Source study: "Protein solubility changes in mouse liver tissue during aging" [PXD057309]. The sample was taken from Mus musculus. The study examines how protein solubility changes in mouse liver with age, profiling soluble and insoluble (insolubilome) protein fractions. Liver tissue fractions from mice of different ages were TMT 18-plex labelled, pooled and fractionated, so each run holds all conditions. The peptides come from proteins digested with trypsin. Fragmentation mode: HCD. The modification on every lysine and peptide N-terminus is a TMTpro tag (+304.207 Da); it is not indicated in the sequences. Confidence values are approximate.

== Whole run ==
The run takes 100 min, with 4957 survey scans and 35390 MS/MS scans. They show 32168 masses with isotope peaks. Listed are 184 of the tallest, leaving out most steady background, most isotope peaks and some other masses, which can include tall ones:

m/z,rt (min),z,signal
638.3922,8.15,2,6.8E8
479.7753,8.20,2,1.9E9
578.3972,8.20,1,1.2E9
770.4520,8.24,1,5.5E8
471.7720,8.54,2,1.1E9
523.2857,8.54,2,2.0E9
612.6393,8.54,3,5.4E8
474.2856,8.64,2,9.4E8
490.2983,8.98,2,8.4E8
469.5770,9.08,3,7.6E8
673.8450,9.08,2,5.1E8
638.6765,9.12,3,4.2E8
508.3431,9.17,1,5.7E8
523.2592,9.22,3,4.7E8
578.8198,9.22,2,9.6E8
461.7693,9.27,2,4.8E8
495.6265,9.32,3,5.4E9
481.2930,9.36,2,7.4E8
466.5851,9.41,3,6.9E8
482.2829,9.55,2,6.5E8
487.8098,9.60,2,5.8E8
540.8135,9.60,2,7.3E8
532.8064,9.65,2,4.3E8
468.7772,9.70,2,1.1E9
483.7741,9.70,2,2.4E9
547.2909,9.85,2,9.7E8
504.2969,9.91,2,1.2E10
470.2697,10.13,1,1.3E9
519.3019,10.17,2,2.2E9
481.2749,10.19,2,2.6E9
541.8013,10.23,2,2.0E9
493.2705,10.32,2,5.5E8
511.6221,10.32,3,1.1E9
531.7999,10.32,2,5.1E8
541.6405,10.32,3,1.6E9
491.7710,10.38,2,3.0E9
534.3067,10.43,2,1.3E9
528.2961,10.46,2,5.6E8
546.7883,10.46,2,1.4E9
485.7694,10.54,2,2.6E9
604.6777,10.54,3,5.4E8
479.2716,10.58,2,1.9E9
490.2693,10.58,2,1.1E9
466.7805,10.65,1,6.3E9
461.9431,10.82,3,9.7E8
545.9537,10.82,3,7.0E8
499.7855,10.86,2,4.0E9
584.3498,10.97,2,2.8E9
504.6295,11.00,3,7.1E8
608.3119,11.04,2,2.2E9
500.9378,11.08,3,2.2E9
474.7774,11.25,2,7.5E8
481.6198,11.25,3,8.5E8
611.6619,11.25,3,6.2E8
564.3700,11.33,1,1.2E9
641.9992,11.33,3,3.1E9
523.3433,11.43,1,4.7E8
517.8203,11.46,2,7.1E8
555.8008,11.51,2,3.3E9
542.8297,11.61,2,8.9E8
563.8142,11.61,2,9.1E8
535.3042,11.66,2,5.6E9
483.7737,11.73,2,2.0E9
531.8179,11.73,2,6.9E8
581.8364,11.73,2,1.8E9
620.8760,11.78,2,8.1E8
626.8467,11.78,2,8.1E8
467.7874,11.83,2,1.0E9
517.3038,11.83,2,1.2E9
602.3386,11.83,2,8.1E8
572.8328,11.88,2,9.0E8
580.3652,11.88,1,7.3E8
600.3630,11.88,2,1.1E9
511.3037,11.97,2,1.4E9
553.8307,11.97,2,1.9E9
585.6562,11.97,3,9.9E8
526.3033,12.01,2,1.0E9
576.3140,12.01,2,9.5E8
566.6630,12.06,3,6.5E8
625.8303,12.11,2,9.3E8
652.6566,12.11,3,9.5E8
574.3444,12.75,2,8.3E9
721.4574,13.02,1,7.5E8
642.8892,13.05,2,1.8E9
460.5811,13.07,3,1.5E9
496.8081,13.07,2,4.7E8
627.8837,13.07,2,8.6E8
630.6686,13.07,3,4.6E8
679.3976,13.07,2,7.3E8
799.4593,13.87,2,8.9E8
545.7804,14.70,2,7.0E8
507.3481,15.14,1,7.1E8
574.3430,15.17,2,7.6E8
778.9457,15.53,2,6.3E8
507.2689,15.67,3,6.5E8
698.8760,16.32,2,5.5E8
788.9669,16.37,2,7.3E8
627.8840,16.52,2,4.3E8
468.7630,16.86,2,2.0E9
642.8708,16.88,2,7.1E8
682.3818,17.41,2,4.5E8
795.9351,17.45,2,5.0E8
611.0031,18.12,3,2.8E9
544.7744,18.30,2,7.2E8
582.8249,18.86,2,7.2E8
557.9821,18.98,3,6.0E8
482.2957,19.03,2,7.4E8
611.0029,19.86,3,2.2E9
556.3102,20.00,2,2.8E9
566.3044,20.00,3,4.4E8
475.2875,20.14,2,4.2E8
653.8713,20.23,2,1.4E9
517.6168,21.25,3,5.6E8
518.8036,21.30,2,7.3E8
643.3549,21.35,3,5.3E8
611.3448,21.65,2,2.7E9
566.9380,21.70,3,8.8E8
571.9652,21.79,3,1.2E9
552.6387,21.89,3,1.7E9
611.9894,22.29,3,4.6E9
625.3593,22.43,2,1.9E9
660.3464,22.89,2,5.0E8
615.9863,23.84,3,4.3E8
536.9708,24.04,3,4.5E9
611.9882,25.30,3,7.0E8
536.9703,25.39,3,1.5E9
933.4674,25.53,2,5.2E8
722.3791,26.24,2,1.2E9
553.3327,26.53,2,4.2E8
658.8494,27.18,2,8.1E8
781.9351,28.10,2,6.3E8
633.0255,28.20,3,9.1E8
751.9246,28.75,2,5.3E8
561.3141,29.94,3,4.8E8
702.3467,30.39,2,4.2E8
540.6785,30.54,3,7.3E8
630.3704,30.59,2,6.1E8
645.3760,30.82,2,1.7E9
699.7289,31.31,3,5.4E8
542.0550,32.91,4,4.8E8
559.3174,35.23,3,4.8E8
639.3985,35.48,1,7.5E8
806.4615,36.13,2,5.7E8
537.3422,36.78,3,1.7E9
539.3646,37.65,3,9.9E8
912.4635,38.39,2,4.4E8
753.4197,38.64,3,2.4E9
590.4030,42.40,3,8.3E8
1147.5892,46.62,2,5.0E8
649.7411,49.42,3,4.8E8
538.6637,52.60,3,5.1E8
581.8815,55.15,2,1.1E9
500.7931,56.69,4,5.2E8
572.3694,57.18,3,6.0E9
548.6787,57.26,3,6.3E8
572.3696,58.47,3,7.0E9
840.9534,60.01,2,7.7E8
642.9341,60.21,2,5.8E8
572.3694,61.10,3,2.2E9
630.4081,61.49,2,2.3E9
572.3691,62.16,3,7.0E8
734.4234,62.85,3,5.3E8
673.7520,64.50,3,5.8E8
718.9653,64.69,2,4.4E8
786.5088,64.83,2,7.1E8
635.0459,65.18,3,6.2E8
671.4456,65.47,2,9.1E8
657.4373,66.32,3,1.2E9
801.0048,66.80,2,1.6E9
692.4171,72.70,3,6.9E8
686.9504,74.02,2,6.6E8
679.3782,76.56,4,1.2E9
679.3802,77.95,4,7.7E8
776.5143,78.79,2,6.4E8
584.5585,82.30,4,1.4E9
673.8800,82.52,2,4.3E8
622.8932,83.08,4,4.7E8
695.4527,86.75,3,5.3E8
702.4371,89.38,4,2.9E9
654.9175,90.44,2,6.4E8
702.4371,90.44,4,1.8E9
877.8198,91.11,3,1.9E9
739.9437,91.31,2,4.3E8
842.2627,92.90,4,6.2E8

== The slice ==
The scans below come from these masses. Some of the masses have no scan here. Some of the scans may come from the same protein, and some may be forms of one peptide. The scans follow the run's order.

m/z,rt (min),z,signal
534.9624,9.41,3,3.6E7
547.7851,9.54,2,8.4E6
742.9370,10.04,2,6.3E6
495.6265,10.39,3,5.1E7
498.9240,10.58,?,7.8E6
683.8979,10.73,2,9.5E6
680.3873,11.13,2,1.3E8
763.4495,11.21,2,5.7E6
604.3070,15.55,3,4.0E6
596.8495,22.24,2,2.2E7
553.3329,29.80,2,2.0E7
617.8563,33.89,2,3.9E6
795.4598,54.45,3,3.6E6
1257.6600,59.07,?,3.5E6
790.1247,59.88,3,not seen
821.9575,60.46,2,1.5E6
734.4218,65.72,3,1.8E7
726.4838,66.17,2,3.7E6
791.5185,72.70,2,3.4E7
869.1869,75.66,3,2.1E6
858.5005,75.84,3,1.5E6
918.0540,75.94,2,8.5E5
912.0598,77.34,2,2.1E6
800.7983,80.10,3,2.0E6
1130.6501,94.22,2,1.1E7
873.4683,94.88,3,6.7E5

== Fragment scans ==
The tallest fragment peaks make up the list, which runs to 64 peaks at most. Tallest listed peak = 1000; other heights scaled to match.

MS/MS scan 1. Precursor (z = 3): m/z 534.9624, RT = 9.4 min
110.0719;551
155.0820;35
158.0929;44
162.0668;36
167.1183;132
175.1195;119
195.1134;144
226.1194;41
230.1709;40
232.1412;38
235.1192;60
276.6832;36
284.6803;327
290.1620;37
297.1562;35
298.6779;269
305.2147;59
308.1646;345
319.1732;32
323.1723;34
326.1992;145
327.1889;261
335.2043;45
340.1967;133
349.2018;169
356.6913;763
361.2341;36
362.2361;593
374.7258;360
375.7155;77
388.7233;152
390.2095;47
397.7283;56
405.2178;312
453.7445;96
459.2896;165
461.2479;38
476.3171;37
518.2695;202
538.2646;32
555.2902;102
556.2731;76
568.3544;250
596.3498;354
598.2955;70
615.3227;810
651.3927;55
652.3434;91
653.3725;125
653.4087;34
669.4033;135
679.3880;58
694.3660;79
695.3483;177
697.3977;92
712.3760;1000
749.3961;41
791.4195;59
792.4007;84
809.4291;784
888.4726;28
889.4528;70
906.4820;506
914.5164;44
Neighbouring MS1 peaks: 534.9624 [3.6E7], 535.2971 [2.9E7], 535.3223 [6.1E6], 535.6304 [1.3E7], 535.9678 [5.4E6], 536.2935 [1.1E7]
Interpretation: GPHTPPPPGAAGSR
Assignment confidence: almost certain, 99%
Protein: Protein Noxp20 (Fam114a1, Q9D281)
Peak identities: H immonium = 110.0719 | PG internal = 155.0820 | y1-NH3 = 158.0929 | PP-CO internal = 167.1183 | y1 = 175.1195 | PP internal = 195.1134 | PGA internal = 226.1194 | PH internal = 235.1192 | PGAA internal = 297.1562 | b3^2 = 298.6779 | intact tag = 305.2147 | y7^2 = 308.1646 | y3 = 319.1732 | PPGA internal = 323.1723 | b4-H2O^2 = 340.1967 | b4^2 = 349.2018 | y8^2 = 356.6913 | b1 = 362.2361 | b5-H2O^2 = 388.7233 | y4 = 390.2095 | b5^2 = 397.7283 | y9^2 = 405.2178 | y10^2 = 453.7445 | b2 = 459.2896 | y5 = 461.2479 | y6 = 518.2695 | a3 = 568.3544 | b3 = 596.3498 | y7-NH3 = 598.2955 | y7 = 615.3227 | a4 = 669.4033 | b4-H2O = 679.3880 | y8-H2O = 694.3660 | y8-NH3 = 695.3483 | b4 = 697.3977 | y8 = 712.3760 | y9-H2O = 791.4195 | y9-NH3 = 792.4007 | y9 = 809.4291 | y10-H2O = 888.4726 | y10-NH3 = 889.4528 | y10 = 906.4820

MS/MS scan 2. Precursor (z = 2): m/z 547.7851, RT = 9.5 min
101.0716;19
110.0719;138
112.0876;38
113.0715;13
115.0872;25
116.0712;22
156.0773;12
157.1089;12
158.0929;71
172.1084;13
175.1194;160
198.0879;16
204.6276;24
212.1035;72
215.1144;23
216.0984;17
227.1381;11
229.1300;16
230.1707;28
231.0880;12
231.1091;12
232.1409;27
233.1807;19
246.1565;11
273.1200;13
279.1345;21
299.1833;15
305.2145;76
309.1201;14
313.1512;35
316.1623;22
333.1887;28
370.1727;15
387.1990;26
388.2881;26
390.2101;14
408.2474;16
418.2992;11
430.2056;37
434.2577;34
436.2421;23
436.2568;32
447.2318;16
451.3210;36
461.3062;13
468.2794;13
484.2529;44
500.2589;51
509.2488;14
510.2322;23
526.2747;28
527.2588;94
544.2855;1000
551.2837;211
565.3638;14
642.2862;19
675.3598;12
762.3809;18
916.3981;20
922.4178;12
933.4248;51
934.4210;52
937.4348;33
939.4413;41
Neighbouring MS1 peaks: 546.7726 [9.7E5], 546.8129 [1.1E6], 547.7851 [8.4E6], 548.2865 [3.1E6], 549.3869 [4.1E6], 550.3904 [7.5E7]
Interpretation: MDPNTGR
Assignment confidence: almost certain, 99%
Protein: Heterogeneous nuclear ribonucleoprotein A/B (Hnrnpab, Q99020)
Peak identities: R-NH3 immonium = 112.0876 | y1-H2O = 157.1089 | y1-NH3 = 158.0929 | y1 = 175.1194 | NT-H2O internal = 198.0879 | PN internal = 212.1035 | y2-NH3 = 215.1144 | NT internal = 216.0984 | y2 = 232.1409 | NTG internal = 273.1200 | intact tag = 305.2145 | PNT internal = 313.1512 | y3-NH3 = 316.1623 | y3 = 333.1887 | PNTG internal = 370.1727 | y4-NH3 = 430.2056 | b1 = 436.2568 | y4 = 447.2318 | y5-H2O = 526.2747 | y5-NH3 = 527.2588 | y5 = 544.2855 | b2 = 551.2837 | y6-NH3 = 642.2862 | b4 = 762.3809

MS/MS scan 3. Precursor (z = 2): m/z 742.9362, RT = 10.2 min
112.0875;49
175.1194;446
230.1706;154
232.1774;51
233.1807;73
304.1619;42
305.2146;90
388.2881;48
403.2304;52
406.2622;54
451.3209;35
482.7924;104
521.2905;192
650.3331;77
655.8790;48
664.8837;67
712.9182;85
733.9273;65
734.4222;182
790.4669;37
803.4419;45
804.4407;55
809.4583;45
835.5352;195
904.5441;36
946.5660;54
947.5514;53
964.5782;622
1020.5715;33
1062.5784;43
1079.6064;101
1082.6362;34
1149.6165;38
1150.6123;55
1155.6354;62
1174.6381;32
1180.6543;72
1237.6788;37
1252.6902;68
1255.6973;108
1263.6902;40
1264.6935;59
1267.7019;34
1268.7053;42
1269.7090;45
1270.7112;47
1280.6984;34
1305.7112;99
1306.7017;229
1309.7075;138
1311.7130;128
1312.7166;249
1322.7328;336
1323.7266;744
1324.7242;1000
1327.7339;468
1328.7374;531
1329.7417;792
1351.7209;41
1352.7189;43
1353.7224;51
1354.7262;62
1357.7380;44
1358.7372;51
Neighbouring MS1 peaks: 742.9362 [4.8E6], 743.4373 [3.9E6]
Interpretation: TDEKVER
Assignment confidence: almost certain, 99%
Protein: Microsomal glutathione S-transferase 1 (Mgst1, Q91VS7)
Peak identities: R-NH3 immonium = 112.0875 | y1 = 175.1194 | y2 = 304.1619 | intact tag = 305.2146 | y3 = 403.2304 | b1 = 406.2622 | y5^2 = 482.7924 | b2 = 521.2905 | b3 = 650.3331 | b6^2 = 655.8790 | precursor-H2O^2 = 733.9273 | precursor-NH3^2 = 734.4222 | EKVE internal = 790.4669 | y4 = 835.5352 | y5-H2O = 946.5660 | y5-NH3 = 947.5514 | y5 = 964.5782 | y6-NH3 = 1062.5784 | y6 = 1079.6064 | b4 = 1082.6362

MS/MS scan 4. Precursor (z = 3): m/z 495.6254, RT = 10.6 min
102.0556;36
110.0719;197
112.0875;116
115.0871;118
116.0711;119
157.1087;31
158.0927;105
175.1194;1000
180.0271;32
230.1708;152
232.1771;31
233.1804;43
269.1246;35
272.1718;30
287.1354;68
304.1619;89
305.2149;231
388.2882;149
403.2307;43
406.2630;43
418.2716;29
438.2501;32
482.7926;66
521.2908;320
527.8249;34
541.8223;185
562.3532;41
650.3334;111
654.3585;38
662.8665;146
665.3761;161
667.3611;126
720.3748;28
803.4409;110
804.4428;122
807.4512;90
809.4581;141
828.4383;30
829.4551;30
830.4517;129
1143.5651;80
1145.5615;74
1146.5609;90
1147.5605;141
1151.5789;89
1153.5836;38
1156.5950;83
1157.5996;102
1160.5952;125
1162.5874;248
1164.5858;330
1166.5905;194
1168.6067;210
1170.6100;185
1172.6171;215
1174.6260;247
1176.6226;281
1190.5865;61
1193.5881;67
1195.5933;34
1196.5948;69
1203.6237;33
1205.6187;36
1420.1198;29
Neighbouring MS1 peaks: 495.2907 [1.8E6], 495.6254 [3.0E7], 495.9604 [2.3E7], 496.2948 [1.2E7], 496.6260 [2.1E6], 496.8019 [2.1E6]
Same neutral mass as scan 3, in a different charge state and at about the same time. Shared peaks include scan 3's b1, b2, b3, y1, y2, y3 and y5^2.
Interpretation: TDEKVER
Assignment confidence: almost certain, 99%
Protein: Microsomal glutathione S-transferase 1 (Mgst1, Q91VS7)
Peak identities: E immonium = 102.0556 | R-NH3 immonium = 112.0875 | y1-H2O = 157.1087 | y1-NH3 = 158.0927 | y1 = 175.1194 | y2-NH3 = 287.1354 | y2 = 304.1619 | intact tag = 305.2149 | y3 = 403.2307 | b1 = 406.2630 | y4^2 = 418.2716 | y5^2 = 482.7926 | b2 = 521.2908 | b4^2 = 541.8223 | b3 = 650.3334

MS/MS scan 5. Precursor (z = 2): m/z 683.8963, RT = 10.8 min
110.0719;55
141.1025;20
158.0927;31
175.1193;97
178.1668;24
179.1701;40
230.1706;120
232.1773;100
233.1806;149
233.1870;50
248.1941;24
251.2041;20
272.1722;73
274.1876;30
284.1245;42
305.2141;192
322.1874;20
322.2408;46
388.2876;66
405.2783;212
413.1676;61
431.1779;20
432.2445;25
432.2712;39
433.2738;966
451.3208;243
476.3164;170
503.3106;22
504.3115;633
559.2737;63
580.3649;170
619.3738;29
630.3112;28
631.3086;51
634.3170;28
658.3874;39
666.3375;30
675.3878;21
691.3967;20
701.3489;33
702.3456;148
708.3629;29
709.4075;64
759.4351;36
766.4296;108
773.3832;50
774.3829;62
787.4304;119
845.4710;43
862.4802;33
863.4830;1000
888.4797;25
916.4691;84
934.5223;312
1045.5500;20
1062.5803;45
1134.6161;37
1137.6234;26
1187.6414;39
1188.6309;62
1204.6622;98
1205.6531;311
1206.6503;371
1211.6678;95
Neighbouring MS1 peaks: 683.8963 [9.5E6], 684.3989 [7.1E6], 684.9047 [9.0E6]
Interpretation: QAPGEEK
Assignment confidence: almost certain, 99%
Protein: Bromodomain-containing protein 7 (Brd7, O88665)
Peak identities: PGE internal = 284.1245 | intact tag = 305.2141 | a1 = 405.2783 | PGEE internal = 413.1676 | y5^2 = 432.2445 | b1 = 433.2738 | y1 = 451.3208 | a2 = 476.3164 | b2 = 504.3115 | y2 = 580.3649 | b4 = 658.3874 | precursor-NH3^2 = 675.3878 | y3-H2O = 691.3967 | y3 = 709.4075 | a5 = 759.4351 | y4 = 766.4296 | b5 = 787.4304 | y5-H2O = 845.4710 | y5 = 863.4830 | a6 = 888.4797 | b6 = 916.4691 | y6 = 934.5223

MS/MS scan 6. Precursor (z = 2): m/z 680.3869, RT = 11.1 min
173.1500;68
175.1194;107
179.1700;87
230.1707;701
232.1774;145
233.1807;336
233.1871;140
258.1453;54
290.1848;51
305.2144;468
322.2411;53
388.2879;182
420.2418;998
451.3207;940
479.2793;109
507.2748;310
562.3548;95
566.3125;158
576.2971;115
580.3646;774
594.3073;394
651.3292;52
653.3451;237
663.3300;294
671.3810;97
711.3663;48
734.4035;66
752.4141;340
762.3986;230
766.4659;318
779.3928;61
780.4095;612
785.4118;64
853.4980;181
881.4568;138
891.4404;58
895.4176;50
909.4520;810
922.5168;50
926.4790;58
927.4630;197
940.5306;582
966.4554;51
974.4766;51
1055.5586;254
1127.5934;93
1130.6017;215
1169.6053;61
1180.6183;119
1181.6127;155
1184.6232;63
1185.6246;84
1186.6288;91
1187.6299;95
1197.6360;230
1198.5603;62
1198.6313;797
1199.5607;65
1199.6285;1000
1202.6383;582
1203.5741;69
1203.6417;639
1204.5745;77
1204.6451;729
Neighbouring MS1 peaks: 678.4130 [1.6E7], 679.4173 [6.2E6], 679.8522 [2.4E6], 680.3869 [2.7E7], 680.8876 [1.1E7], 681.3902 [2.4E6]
Interpretation: DSSSVEK
Assignment confidence: almost certain, 99%
Protein: Heterogeneous nuclear ribonucleoprotein A/B (Hnrnpab, Q99020)
Peak identities: intact tag = 305.2144 | b1 = 420.2418 | y1 = 451.3207 | a2 = 479.2793 | b2 = 507.2748 | y2-H2O = 562.3548 | a3 = 566.3125 | b3-H2O = 576.2971 | y2 = 580.3646 | b3 = 594.3073 | b4-H2O = 663.3300 | precursor-H2O^2 = 671.3810 | a5 = 752.4141 | b5-H2O = 762.3986 | y4 = 766.4659 | b5 = 780.4095 | y5 = 853.4980 | a6 = 881.4568 | b6-H2O = 891.4404 | b6 = 909.4520 | y6-H2O = 922.5168 | y6 = 940.5306

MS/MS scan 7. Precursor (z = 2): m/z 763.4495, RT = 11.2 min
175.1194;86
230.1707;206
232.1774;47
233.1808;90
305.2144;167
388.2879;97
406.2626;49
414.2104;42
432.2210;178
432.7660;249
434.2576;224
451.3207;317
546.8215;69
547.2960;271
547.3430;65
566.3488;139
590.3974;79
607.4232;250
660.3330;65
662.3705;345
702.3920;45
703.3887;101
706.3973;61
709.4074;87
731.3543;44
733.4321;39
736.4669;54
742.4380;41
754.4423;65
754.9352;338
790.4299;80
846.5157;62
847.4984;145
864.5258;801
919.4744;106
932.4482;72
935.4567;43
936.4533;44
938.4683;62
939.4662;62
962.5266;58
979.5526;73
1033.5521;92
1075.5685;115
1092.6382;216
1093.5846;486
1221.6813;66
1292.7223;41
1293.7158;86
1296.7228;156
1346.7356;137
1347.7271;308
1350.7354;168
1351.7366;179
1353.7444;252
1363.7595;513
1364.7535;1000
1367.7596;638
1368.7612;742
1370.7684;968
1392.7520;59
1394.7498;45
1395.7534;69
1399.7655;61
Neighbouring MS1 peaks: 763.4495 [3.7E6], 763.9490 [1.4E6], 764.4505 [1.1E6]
Interpretation: ELDQERK
Assignment confidence: almost certain, 99%
Protein: Tropomyosin 1, alpha (Tpm1, E9Q455) (or a close relative)
Peak identities: intact tag = 305.2144 | a1 = 406.2626 | QER internal = 414.2104 | y4^2 = 432.7660 | b1 = 434.2576 | y1 = 451.3207 | y6^2 = 546.8215 | b2 = 547.3430 | y2-NH3 = 590.3974 | y2 = 607.4232 | b3 = 662.3705 | y3 = 736.4669 | precursor-H2O^2 = 754.4423 | precursor-NH3^2 = 754.9352 | b4 = 790.4299 | y4-H2O = 846.5157 | y4-NH3 = 847.4984 | y4 = 864.5258 | b5 = 919.4744 | y5-NH3 = 962.5266 | y5 = 979.5526 | b6 = 1075.5685 | y6 = 1092.6382

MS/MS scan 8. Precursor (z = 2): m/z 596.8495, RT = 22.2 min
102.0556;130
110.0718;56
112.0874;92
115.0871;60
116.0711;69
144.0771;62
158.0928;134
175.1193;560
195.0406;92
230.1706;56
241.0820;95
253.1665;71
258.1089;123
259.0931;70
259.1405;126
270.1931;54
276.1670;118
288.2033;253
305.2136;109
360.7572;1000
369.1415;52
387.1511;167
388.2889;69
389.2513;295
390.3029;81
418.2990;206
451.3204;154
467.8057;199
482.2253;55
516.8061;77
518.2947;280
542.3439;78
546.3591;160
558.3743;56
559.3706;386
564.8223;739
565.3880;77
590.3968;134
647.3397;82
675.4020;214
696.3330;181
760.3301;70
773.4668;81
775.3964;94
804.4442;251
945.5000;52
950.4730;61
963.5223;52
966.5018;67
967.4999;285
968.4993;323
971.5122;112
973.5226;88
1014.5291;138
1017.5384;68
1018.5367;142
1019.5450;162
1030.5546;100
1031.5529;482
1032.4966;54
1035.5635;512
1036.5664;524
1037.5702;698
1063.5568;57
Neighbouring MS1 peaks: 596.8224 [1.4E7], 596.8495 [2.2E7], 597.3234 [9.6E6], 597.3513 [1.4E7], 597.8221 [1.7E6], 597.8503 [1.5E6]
Interpretation: LQEELTR
Assignment confidence: more likely than not, 65%
Competing matches: IQEELTR [less likely, 35%]
Leucine and isoleucine cannot be told apart here.
Protein: Protein mono-ADP-ribosyltransferase PARP14 (Parp14, Q2EMV9) (or a close relative)
Peak identities, assuming the first: E immonium = 102.0556 | R-NH3 immonium = 112.0874 | y1-NH3 = 158.0928 | y1 = 175.1193 | y2-NH3 = 259.1405 | y2 = 276.1670 | intact tag = 305.2136 | QEE-H2O internal = 369.1415 | QEE internal = 387.1511 | y3 = 389.2513 | a1 = 390.3029 | b1 = 418.2990 | y4 = 518.2947 | b2 = 546.3591 | y5 = 647.3397 | b3 = 675.4020 | y6 = 775.3964 | b4 = 804.4442

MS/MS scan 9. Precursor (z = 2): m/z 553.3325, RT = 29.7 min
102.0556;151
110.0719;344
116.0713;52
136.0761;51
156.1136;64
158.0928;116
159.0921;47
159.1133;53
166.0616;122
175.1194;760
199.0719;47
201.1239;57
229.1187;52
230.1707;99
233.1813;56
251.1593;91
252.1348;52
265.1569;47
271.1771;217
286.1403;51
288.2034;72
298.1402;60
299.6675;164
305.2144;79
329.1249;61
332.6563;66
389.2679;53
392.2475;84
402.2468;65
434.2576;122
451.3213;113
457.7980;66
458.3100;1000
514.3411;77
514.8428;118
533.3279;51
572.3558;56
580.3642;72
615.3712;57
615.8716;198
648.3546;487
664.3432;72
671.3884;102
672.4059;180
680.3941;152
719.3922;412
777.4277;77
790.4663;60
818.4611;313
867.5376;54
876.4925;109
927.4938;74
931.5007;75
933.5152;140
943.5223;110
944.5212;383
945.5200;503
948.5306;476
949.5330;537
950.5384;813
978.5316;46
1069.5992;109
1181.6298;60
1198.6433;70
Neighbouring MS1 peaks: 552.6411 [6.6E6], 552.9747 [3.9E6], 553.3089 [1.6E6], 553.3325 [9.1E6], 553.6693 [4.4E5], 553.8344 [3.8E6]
Interpretation: EVDAVLR
Assignment confidence: highly likely, 95%
Protein: Carboxymethylenebutenolidase homolog (Cmbl, Q8R1G2)
Peak identities: E immonium = 102.0556 | y1-NH3 = 158.0928 | y1 = 175.1194 | y2-NH3 = 271.1771 | VDA internal = 286.1403 | y2 = 288.2034 | intact tag = 305.2144 | b1 = 434.2576 | y4 = 458.3100 | b2 = 533.3279 | b3 = 648.3546 | y6 = 672.4059 | b4 = 719.3922 | a5 = 790.4663 | b5 = 818.4611

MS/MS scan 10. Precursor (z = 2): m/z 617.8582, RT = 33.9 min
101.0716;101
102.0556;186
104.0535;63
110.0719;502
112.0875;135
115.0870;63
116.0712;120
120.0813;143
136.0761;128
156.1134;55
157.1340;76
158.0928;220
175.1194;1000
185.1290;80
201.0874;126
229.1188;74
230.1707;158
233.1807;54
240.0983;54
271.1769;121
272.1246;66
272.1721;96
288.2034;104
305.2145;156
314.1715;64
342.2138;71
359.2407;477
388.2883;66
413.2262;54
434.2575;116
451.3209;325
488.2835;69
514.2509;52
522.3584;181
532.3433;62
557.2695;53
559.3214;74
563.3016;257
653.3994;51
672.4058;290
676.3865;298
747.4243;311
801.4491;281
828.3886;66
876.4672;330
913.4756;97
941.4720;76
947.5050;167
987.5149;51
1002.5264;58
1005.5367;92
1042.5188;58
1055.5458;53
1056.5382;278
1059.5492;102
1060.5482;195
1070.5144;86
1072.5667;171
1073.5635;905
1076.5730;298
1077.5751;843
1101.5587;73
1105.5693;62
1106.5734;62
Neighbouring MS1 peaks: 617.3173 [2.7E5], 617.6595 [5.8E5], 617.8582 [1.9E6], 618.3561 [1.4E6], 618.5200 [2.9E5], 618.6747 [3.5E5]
Interpretation: EELAEALR
Assignment confidence: highly likely, 90%
Protein: DNA replication licensing factor MCM4 (Mcm4, P49717)
Peak identities: E immonium = 102.0556 | R-NH3 immonium = 112.0875 | y1-NH3 = 158.0928 | y1 = 175.1194 | y2-NH3 = 271.1769 | AEA internal = 272.1246 | y2 = 288.2034 | intact tag = 305.2145 | ELA internal = 314.1715 | y3-NH3 = 342.2138 | y3 = 359.2407 | b1 = 434.2575 | y4 = 488.2835 | y5 = 559.3214 | b2 = 563.3016 | y6 = 672.4058 | b3 = 676.3865 | b4 = 747.4243 | y7 = 801.4491 | b5 = 876.4672 | b6 = 947.5050

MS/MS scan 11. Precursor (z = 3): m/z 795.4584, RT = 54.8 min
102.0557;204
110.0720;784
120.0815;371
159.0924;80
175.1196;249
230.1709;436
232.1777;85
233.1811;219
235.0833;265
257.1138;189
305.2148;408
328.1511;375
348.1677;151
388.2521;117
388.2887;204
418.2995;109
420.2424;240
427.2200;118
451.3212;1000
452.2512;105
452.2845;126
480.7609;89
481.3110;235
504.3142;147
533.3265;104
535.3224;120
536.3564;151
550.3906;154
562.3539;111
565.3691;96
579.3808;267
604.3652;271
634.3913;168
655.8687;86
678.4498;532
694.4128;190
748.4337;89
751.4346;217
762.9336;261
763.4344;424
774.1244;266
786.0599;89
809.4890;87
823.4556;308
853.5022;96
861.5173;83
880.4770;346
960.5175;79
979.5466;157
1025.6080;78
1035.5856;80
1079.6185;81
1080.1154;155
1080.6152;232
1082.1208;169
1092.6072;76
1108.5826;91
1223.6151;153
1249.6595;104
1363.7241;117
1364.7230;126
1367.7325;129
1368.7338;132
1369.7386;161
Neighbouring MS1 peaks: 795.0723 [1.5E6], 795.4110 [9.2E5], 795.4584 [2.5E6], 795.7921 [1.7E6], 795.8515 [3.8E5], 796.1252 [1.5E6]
Interpretation: M(+15.99)FVGGLSWDTSKK
Assignment confidence: about even, 60%
Competing matches: EPRPPGPRRM(+15.99)DPVQK [less likely, 15%]
Another sequence also explains some of the peaks.
Protein: Heterogeneous nuclear ribonucleoprotein A/B (Hnrnpab, Q99020), if the peptide is right
Peak identities, assuming the first: F immonium = 120.0815 | W immonium = 159.0924 | intact tag = 305.2148 | y1 = 451.3212 | b1 = 452.2512 | b2-CH4SO = 535.3224 | y4^2 = 536.3564 | b3-CH4SO = 634.3913 | b5-CH4SO = 748.4337 | precursor-CH4SO^3 = 774.1244 | b6-CH4SO = 861.5173 | b9-CH4SO = 1249.6595

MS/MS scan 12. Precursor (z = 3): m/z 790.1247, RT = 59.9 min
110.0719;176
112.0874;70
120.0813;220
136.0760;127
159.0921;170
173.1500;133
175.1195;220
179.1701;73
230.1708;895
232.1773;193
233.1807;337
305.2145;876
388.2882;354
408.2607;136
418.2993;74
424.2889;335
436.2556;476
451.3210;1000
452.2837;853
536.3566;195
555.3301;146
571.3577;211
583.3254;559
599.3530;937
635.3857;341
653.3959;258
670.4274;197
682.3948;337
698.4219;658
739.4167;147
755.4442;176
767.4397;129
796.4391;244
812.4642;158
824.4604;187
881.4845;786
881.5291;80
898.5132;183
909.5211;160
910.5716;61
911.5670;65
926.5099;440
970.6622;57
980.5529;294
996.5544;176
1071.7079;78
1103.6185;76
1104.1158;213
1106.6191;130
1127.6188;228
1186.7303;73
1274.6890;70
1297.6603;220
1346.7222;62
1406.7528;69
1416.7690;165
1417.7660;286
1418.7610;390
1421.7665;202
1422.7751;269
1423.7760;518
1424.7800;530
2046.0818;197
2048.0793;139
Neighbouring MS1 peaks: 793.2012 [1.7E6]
Interpretation: MFVGGLSWDTSKK
Assignment confidence: almost certain, 99%
Protein: Heterogeneous nuclear ribonucleoprotein A/B (Hnrnpab, Q99020)
Peak identities: F immonium = 120.0813 | W immonium = 159.0921 | intact tag = 305.2145 | a1 = 408.2607 | b1 = 436.2556 | y1 = 451.3210 | y4^2 = 536.3566 | a2 = 555.3301 | b2 = 583.3254 | b3 = 682.3948 | b4 = 739.4167 | b5 = 796.4391 | a6 = 881.5291 | b6 = 909.5211 | y3 = 970.6622 | b7 = 996.5544 | y4 = 1071.7079 | y5 = 1186.7303 | b9 = 1297.6603

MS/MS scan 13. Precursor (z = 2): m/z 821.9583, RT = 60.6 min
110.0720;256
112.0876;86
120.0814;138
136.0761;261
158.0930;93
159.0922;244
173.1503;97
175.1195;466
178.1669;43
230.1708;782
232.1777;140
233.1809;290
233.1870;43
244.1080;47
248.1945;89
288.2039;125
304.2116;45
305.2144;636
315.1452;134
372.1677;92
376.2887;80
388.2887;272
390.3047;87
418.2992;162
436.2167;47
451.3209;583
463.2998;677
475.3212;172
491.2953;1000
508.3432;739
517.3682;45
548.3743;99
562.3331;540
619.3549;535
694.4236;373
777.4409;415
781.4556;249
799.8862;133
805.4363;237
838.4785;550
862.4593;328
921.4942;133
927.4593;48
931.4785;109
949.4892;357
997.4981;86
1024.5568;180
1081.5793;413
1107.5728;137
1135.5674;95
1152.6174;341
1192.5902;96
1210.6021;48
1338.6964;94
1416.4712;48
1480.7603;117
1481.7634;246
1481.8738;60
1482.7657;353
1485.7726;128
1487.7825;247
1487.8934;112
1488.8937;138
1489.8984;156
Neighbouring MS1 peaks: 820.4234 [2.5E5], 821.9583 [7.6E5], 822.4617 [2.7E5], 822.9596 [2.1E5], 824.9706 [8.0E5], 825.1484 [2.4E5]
Interpretation: WAGWGSWGK
Assignment confidence: almost certain, 99%
Protein: Protein Noxp20 (Fam114a1, Q9D281)
Peak identities: W immonium = 159.0922 | GW internal = 244.1080 | intact tag = 305.2144 | AGW internal = 315.1452 | AGWG internal = 372.1677 | y1 = 451.3209 | a1 = 463.2998 | b1 = 491.2953 | y2 = 508.3432 | b2 = 562.3331 | b3 = 619.3549 | y3 = 694.4236 | a4 = 777.4409 | y4 = 781.4556 | b4 = 805.4363 | y5 = 838.4785 | b5 = 862.4593 | a6 = 921.4942 | b6-H2O = 931.4785 | b6 = 949.4892 | y6 = 1024.5568 | y7 = 1081.5793 | a7 = 1107.5728 | b7 = 1135.5674 | y8 = 1152.6174 | b8 = 1192.5902

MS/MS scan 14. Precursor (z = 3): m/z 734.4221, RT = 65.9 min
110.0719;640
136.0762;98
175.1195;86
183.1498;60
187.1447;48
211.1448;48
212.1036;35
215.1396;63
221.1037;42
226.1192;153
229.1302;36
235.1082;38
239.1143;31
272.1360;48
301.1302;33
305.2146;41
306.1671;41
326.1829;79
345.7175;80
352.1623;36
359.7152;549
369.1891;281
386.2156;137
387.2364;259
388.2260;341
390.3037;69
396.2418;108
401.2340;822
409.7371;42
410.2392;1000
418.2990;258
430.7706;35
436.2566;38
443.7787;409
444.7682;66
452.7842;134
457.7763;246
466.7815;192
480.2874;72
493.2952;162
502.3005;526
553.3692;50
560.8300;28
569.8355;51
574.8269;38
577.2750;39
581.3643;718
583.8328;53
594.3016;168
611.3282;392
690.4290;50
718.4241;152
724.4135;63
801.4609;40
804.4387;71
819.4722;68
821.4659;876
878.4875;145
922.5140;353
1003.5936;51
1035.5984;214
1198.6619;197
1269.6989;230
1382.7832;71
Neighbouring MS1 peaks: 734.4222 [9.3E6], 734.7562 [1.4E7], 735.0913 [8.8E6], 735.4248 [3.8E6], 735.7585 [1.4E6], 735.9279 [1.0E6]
Interpretation: IYHTIAYLTPLPQPNR
Assignment confidence: almost certain, 99%
Protein: Microsomal glutathione S-transferase 1 (Mgst1, Q91VS7)
Peak identities: H immonium = 110.0719 | Y immonium = 136.0762 | y1 = 175.1195 | PL-CO internal = 183.1498 | TI-CO internal = 187.1447 | PL internal = 211.1448 | PN internal = 212.1036 | TI internal = 215.1396 | HT-H2O internal = 221.1037 | PQ internal = 226.1192 | AY internal = 235.1082 | HT internal = 239.1143 | y2-NH3 = 272.1360 | YH internal = 301.1302 | intact tag = 305.2146 | y5^2 = 306.1671 | b3^2 = 359.7152 | y3-NH3 = 369.1891 | y3 = 386.2156 | a1 = 390.3037 | b4-H2O^2 = 401.2340 | b4^2 = 410.2392 | b1 = 418.2990 | PLPQ internal = 436.2566 | b5-H2O^2 = 457.7763 | b5^2 = 466.7815 | b6-H2O^2 = 493.2952 | b6^2 = 502.3005 | a2 = 553.3692 | b7-H2O^2 = 574.8269 | b2 = 581.3643 | b7^2 = 583.8328 | y5-NH3 = 594.3016 | y5 = 611.3282 | a3 = 690.4290 | b3 = 718.4241 | y6 = 724.4135 | b4-H2O = 801.4609 | y7-NH3 = 804.4387 | b4 = 819.4722 | y7 = 821.4659 | y8 = 922.5140 | b6 = 1003.5936 | y9 = 1035.5984 | y10 = 1198.6619 | y11 = 1269.6989 | y12 = 1382.7832

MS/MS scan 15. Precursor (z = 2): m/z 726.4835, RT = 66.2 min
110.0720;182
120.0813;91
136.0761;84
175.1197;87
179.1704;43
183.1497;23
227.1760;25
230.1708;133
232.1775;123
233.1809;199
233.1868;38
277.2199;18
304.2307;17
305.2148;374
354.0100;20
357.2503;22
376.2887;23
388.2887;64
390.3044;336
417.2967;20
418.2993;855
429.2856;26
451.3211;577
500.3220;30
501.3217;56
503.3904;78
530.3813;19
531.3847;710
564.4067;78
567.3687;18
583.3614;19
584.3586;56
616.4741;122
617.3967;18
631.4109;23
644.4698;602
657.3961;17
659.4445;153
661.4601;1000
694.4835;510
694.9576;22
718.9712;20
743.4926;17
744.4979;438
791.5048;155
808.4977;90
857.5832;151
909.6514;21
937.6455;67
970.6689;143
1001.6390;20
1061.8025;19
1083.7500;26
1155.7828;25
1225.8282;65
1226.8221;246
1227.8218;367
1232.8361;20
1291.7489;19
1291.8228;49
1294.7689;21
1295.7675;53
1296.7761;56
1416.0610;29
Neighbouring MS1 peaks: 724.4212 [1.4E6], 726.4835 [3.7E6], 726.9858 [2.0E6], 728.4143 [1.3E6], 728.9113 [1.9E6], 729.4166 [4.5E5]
Interpretation: LLLM(+15.99)PLK
Assignment confidence: almost certain, 99%
Protein: Electrogenic sodium bicarbonate cotransporter 1 (Slc4a4, O88343)
Peak identities: LL internal = 227.1760 | intact tag = 305.2148 | a1 = 390.3044 | b1 = 418.2993 | y1 = 451.3211 | a2 = 503.3904 | b2 = 531.3847 | y2 = 564.4067 | a3 = 616.4741 | b3 = 644.4698 | y3 = 661.4601 | precursor-CH4SO^2 = 694.4835 | y4-CH4SO = 744.4979 | b4 = 791.5048 | y4 = 808.4977 | y5-CH4SO = 857.5832 | b6-CH4SO = 937.6455 | y6-CH4SO = 970.6689 | b6 = 1001.6390

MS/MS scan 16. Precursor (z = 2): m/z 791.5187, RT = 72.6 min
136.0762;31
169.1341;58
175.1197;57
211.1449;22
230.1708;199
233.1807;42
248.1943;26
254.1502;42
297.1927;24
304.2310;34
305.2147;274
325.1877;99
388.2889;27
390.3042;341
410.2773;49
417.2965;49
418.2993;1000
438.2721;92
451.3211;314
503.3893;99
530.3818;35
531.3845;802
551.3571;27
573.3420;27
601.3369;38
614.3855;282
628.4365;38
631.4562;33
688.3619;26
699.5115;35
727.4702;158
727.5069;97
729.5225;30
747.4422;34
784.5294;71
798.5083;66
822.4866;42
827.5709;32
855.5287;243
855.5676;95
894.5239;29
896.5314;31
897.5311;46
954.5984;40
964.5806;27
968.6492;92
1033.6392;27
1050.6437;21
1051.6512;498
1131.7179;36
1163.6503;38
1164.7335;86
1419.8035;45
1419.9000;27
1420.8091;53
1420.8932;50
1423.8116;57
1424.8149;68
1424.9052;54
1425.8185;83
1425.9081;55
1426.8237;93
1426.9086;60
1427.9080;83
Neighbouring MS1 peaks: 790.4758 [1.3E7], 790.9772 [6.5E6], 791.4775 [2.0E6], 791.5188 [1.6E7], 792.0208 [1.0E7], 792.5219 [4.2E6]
Interpretation: LLPVGALYK
Assignment confidence: almost certain, 99%
Protein: 6-pyruvoyl tetrahydrobiopterin synthase (Pts, Q9R1Z7)
Peak identities: Y immonium = 136.0762 | LP internal = 211.1449 | PVG internal = 254.1502 | intact tag = 305.2147 | PVGA internal = 325.1877 | a1 = 390.3042 | b1 = 418.2993 | PVGAL internal = 438.2721 | y1 = 451.3211 | a2 = 503.3893 | b2 = 531.3845 | PVGALY internal = 601.3369 | y2 = 614.3855 | b3 = 628.4365 | a4 = 699.5115 | y3 = 727.4702 | b4 = 727.5069 | b5 = 784.5294 | y4 = 798.5083 | a6 = 827.5709 | y5 = 855.5287 | b6 = 855.5676 | y6 = 954.5984 | b7 = 968.6492 | y7 = 1051.6512 | b8 = 1131.7179 | y8 = 1164.7335

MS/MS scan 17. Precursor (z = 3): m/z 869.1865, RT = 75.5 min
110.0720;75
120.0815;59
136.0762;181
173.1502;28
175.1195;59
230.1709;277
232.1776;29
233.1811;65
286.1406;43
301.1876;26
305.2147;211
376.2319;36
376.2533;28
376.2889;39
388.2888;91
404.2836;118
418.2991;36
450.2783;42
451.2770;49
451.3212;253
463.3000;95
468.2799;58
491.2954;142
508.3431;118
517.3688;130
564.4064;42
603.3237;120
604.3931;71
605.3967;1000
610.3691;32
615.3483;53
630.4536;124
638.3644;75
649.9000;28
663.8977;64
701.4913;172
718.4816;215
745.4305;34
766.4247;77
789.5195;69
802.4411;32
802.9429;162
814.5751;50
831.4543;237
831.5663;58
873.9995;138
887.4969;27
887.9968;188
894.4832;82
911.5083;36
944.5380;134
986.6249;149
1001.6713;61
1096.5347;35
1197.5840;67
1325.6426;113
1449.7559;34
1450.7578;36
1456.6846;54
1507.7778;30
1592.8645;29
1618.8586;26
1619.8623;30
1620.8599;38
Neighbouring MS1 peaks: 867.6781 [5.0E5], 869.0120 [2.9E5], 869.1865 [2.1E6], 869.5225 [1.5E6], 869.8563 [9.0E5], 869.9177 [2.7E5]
Interpretation: WFQQKYDGIILPGK
Assignment confidence: almost certain, 99%
Protein: Large ribosomal subunit protein uL5 (Rpl11, Q9CXW4)
Peak identities: F immonium = 120.0815 | Y immonium = 136.0762 | DGI internal = 286.1406 | intact tag = 305.2147 | y1 = 451.3212 | a1 = 463.3000 | b1 = 491.2954 | y2 = 508.3431 | y3 = 605.3967 | a2 = 610.3691 | b2 = 638.3644 | b5^2 = 663.8977 | y4 = 718.4816 | b6^2 = 745.4305 | b3 = 766.4247 | b7^2 = 802.9429 | b8^2 = 831.4543 | y5 = 831.5663 | b9^2 = 887.9968 | b4 = 894.4832 | b10^2 = 944.5380 | y7 = 1001.6713

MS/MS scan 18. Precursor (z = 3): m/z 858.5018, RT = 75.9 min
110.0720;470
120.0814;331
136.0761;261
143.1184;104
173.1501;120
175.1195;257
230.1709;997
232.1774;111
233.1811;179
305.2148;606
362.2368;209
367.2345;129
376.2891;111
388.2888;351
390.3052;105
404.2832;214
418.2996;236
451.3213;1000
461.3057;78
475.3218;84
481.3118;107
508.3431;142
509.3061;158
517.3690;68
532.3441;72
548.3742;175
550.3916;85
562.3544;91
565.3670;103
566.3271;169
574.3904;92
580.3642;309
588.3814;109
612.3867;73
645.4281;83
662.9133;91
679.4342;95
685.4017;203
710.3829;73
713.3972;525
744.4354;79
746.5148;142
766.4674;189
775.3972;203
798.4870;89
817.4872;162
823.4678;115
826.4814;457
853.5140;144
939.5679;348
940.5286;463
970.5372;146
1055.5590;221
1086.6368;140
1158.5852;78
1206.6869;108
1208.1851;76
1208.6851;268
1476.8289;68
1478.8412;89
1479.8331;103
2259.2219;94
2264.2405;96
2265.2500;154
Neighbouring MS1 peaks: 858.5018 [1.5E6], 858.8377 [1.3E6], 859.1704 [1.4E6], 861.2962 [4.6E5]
Against scan 6, the neutral mass is about 1213.72 Da heavier. The peaks in common include that scan's y1, y2, y4 and y6.
Interpretation: GFGFILFKDSSSVEK
Assignment confidence: almost certain, 99%
Protein: Heterogeneous nuclear ribonucleoprotein A/B (Hnrnpab, Q99020)
Peak identities: F immonium = 120.0814 | intact tag = 305.2148 | b1 = 362.2368 | y1 = 451.3213 | a2 = 481.3118 | b2 = 509.3061 | y2-H2O = 562.3544 | b3 = 566.3271 | y2 = 580.3642 | y3 = 679.4342 | a4 = 685.4017 | b4 = 713.3972 | y8^2 = 744.4354 | y4 = 766.4674 | a5 = 798.4870 | b9^2 = 817.4872 | b5 = 826.4814 | b6 = 939.5679 | y6 = 940.5286 | y7 = 1055.5590 | b7 = 1086.6368

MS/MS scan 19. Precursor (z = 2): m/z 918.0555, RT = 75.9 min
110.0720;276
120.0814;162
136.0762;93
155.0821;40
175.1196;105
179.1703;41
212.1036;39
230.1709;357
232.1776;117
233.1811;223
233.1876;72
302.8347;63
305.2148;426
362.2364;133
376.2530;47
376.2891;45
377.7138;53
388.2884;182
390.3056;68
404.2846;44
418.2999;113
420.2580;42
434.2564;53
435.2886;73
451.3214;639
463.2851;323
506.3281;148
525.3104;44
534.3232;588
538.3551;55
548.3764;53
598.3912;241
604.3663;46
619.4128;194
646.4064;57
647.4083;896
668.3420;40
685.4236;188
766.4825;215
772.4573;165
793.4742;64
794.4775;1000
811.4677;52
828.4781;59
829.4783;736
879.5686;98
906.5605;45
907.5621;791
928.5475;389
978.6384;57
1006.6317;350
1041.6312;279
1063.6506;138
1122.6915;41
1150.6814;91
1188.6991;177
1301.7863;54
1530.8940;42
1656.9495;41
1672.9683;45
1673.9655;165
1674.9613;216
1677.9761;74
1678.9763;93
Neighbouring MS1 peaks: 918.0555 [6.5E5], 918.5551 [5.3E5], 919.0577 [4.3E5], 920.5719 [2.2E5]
Interpretation: GTALFLVGSSFK
Assignment confidence: almost certain, 99%
Protein: Protein mono-ADP-ribosyltransferase PARP14 (Parp14, Q2EMV9)
Peak identities: F immonium = 120.0814 | intact tag = 305.2148 | b1 = 362.2364 | a2 = 435.2886 | y1 = 451.3214 | b2 = 463.2851 | a3 = 506.3281 | b3 = 534.3232 | y2 = 598.3912 | a4 = 619.4128 | b4 = 647.4083 | y3 = 685.4236 | a5 = 766.4825 | y4 = 772.4573 | b5 = 794.4775 | y5-H2O = 811.4677 | y5 = 829.4783 | a6 = 879.5686 | b6 = 907.5621 | y6 = 928.5475 | a7 = 978.6384 | b7 = 1006.6317 | y7 = 1041.6312 | b8 = 1063.6506 | a9 = 1122.6915 | b9 = 1150.6814 | y8 = 1188.6991 | y9 = 1301.7863

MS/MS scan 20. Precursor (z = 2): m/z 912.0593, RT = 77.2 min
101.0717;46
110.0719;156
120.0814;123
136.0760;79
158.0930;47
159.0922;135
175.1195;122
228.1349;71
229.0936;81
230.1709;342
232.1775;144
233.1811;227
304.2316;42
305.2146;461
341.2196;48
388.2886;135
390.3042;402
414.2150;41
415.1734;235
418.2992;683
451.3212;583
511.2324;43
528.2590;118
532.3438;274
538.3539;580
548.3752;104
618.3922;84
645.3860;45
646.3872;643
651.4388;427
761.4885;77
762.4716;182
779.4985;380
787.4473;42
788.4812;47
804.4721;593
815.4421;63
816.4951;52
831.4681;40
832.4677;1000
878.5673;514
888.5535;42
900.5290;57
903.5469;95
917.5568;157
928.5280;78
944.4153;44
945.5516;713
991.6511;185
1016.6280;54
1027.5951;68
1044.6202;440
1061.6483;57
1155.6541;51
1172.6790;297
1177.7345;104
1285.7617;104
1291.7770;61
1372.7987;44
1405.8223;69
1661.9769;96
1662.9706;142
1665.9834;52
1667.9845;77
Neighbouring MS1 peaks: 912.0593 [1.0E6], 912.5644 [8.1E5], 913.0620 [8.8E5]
Interpretation: INNWIVQLSK
Assignment confidence: almost certain, 99%
Protein: Upstream stimulatory factor 1 (Usf1, Q61069) (or a close relative)
Peak identities: Q immonium = 101.0717 | W immonium = 159.0922 | VQ internal = 228.1349 | NN internal = 229.0936 | intact tag = 305.2146 | IVQ internal = 341.2196 | a1 = 390.3042 | NWI internal = 414.2150 | NNW internal = 415.1734 | b1 = 418.2992 | y1 = 451.3212 | NNWI internal = 528.2590 | b2 = 532.3438 | y2 = 538.3539 | a3 = 618.3922 | b3 = 646.3872 | y3 = 651.4388 | y4-H2O = 761.4885 | y4-NH3 = 762.4716 | y4 = 779.4985 | a4 = 804.4721 | b4-NH3 = 815.4421 | b4 = 832.4677 | y5 = 878.5673 | precursor-NH3^2 = 903.5469 | a5 = 917.5568 | b5-NH3 = 928.5280 | b5 = 945.5516 | y6 = 991.6511 | a6 = 1016.6280 | b6-NH3 = 1027.5951 | b6 = 1044.6202 | b7-NH3 = 1155.6541 | b7 = 1172.6790 | y7 = 1177.7345 | b8 = 1285.7617 | y8 = 1291.7770 | b9 = 1372.7987 | y9 = 1405.8223

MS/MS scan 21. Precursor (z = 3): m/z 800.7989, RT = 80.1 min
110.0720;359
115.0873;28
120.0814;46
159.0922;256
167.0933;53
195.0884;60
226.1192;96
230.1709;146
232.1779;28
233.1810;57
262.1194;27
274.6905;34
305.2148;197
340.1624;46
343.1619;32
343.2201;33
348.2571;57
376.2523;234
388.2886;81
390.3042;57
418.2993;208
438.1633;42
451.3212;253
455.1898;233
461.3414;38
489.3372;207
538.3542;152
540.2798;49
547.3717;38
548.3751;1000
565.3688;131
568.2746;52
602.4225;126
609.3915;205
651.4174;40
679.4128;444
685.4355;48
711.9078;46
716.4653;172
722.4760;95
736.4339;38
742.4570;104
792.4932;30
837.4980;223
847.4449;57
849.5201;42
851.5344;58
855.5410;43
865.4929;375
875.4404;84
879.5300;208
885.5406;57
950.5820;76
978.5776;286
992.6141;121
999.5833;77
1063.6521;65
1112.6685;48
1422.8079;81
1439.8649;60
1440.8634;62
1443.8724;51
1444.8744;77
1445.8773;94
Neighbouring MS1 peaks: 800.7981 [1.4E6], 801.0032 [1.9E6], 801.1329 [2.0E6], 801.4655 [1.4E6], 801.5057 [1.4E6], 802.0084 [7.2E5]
Interpretation: LFNWIPQNDLLGHPK
Assignment confidence: almost certain, 99%
Protein: UDP-glucuronosyltransferase 2A3 (Ugt2a3, Q8BWQ1)
Peak identities: H immonium = 110.0720 | F immonium = 120.0814 | W immonium = 159.0922 | GH-CO internal = 167.0933 | GH internal = 195.0884 | PQ internal = 226.1192 | FN internal = 262.1194 | y2^2 = 274.6905 | intact tag = 305.2148 | PQN internal = 340.1624 | NDL internal = 343.1619 | y3^2 = 343.2201 | a1 = 390.3042 | b1 = 418.2993 | y1 = 451.3212 | PQND internal = 455.1898 | y2 = 548.3751 | b2 = 565.3688 | PQNDL internal = 568.2746 | a3 = 651.4174 | b3 = 679.4128 | y3 = 685.4355 | y10^2 = 711.9078 | y4 = 742.4570 | a4 = 837.4980 | y5 = 855.5410 | b4 = 865.4929 | a5 = 950.5820 | b5 = 978.5776 | y10 = 1422.8079
Looks chimeric with: AILNYIASK (2+), giving b2 = 489.3372 | y2 = 538.3542 | b3 = 602.4225 | y3 = 609.3915 | b4 = 716.4653 | y4 = 722.4760 | b5 = 879.5300 | y5 = 885.5406 | b6 = 992.6141 | y6 = 999.5833 | b7 = 1063.6521 | y7 = 1112.6685

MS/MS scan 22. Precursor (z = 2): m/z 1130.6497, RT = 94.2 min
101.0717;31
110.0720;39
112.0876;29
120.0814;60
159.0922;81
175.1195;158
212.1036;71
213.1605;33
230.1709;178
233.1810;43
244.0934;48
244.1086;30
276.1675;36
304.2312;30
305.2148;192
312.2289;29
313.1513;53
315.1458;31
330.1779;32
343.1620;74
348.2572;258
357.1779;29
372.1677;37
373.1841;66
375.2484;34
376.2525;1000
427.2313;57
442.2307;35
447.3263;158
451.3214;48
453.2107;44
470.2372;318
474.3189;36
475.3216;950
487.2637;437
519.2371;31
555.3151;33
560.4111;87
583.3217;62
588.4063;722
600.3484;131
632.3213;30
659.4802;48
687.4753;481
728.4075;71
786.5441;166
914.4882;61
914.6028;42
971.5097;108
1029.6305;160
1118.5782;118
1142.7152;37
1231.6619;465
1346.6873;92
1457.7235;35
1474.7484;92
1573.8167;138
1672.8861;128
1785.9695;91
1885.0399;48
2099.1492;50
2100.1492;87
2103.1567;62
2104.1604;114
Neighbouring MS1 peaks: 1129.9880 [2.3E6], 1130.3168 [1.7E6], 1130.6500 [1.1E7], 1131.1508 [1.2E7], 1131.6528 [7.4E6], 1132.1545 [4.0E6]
Interpretation: AVIVVQDIFGWQLPNTR
Assignment confidence: almost certain, 99%
Protein: Carboxymethylenebutenolidase homolog (Cmbl, Q8R1G2)
Peak identities: Q immonium = 101.0717 | R-NH3 immonium = 112.0876 | F immonium = 120.0814 | W immonium = 159.0922 | y1 = 175.1195 | PN internal = 212.1036 | VI internal = 213.1605 | QD internal = 244.0934 | GW internal = 244.1086 | y2 = 276.1675 | intact tag = 305.2148 | VIV internal = 312.2289 | PNT internal = 313.1513 | WQ internal = 315.1458 | VQD internal = 343.1620 | a1 = 348.2572 | QDI internal = 357.1779 | GWQ internal = 372.1677 | y3-NH3 = 373.1841 | b1 = 376.2525 | VVQD internal = 442.2307 | a2 = 447.3263 | y4-NH3 = 470.2372 | b2 = 475.3216 | y4 = 487.2637 | FGWQ internal = 519.2371 | a3 = 560.4111 | y5-NH3 = 583.3217 | b3 = 588.4063 | y5 = 600.3484 | a4 = 659.4802 | b4 = 687.4753 | y6 = 728.4075 | b5 = 786.5441 | y7 = 914.4882 | b6 = 914.6028 | y8 = 971.5097 | b7 = 1029.6305 | y9 = 1118.5782 | b8 = 1142.7152 | y10 = 1231.6619 | y11 = 1346.6873 | y12-NH3 = 1457.7235 | y12 = 1474.7484 | y13 = 1573.8167 | y14 = 1672.8861 | y15 = 1785.9695 | y16 = 1885.0399

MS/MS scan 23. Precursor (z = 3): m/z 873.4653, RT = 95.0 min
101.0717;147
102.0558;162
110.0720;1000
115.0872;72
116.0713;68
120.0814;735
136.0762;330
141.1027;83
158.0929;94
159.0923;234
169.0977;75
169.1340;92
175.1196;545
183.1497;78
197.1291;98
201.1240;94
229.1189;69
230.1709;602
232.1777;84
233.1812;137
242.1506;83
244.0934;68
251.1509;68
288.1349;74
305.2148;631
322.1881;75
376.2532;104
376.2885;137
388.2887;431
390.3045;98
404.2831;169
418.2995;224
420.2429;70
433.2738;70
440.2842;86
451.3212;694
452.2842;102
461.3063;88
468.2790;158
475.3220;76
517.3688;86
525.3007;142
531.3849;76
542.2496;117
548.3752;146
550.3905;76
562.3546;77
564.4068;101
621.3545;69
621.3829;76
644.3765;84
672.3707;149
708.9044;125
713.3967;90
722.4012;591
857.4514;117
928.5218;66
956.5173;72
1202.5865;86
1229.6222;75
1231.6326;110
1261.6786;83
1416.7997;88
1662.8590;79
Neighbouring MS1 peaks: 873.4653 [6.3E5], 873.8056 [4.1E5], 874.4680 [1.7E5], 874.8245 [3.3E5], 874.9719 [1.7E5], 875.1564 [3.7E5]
Interpretation: YGFQGVMDFKDTWIFR
Assignment confidence: almost certain, 99%
Protein: Phytanoyl-CoA dioxygenase, peroxisomal (Phyh, O35386)
Peak identities: Q immonium = 101.0717 | F immonium = 120.0814 | Y immonium = 136.0762 | y1-NH3 = 158.0929 | W immonium = 159.0923 | y1 = 175.1196 | intact tag = 305.2148 | y2 = 322.1881 | a1 = 440.2842 | b1 = 468.2790 | b2 = 525.3007 | y4 = 621.3545 | a3 = 644.3765 | b3 = 672.3707 | y8^2 = 708.9044 | y5 = 722.4012 | b5 = 857.4514 | a6 = 928.5218 | b6 = 956.5173 | b8 = 1202.5865 | y8 = 1416.7997 | y10 = 1662.8590

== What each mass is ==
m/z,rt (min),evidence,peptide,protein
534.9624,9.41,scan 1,GPHTPPPPGAAGSR,Fam114a1
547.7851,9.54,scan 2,MDPNTGR,Hnrnpab
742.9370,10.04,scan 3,TDEKVER,Mgst1
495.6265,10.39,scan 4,TDEKVER,Mgst1
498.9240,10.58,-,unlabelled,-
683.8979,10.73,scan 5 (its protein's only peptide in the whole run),QAPGEEK,Brd7 (rests on one peptide)
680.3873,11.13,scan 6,DSSSVEK,Hnrnpab
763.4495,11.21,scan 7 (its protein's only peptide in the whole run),ELDQERK,Tpm1 (or a close relative) (rests on one peptide)
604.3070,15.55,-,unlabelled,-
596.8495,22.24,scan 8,LQEELTR (I or L uncertain),Parp14 (or a close relative)
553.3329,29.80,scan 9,EVDAVLR,Cmbl
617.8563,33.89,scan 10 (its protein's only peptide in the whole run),EELAEALR,Mcm4 (rests on one peptide)
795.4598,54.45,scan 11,M(+15.99)FVGGLSWDTSKK (uncertain),"Hnrnpab, if the peptide is right"
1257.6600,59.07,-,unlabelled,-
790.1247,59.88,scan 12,MFVGGLSWDTSKK,Hnrnpab
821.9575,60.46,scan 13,WAGWGSWGK,Fam114a1
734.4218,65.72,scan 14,IYHTIAYLTPLPQPNR,Mgst1
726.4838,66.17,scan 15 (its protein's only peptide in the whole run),LLLM(+15.99)PLK,Slc4a4 (rests on one peptide)
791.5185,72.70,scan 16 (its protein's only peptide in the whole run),LLPVGALYK,Pts (rests on one peptide)
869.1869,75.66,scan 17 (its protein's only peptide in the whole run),WFQQKYDGIILPGK,Rpl11 (rests on one peptide)
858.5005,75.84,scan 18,GFGFILFKDSSSVEK,Hnrnpab
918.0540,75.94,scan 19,GTALFLVGSSFK,Parp14
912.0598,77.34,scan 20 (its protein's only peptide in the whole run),INNWIVQLSK,Usf1 (or a close relative) (rests on one peptide)
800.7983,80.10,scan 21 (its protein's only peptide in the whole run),LFNWIPQNDLLGHPK,Ugt2a3 (rests on one peptide)
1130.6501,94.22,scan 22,AVIVVQDIFGWQLPNTR,Cmbl
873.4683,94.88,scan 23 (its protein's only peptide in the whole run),YGFQGVMDFKDTWIFR,Phyh (rests on one peptide)

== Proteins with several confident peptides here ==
- Scans 1 and 13: 2 peptides of Protein Noxp20 (Fam114a1, Q9D281). These scans cover residues 127-135 and 194-207 of its 569 residues.
- Scans 2, 6, 12 and 18: 4 peptides of Heterogeneous nuclear ribonucleoprotein A/B (Hnrnpab, Q99020). These scans cover residues 77-89, 108-114 and 117-131 of its 285 residues. Scan 11 may belong here too.
- Scans 3, 4 and 14: 2 peptides of Microsomal glutathione S-transferase 1 (Mgst1, Q91VS7). These scans cover residues 65-71 and 115-130 of its 155 residues.
- Scans 8 and 19: 2 peptides of Protein mono-ADP-ribosyltransferase PARP14 (Parp14, Q2EMV9). These scans cover residues 570-581 and 1069-1075 of its 1817 residues. 1 of the peptides could also come from a close relative.
- Scans 9 and 22: 2 peptides of Carboxymethylenebutenolidase homolog (Cmbl, Q8R1G2). These scans cover residues 44-60 and 109-115 of its 245 residues.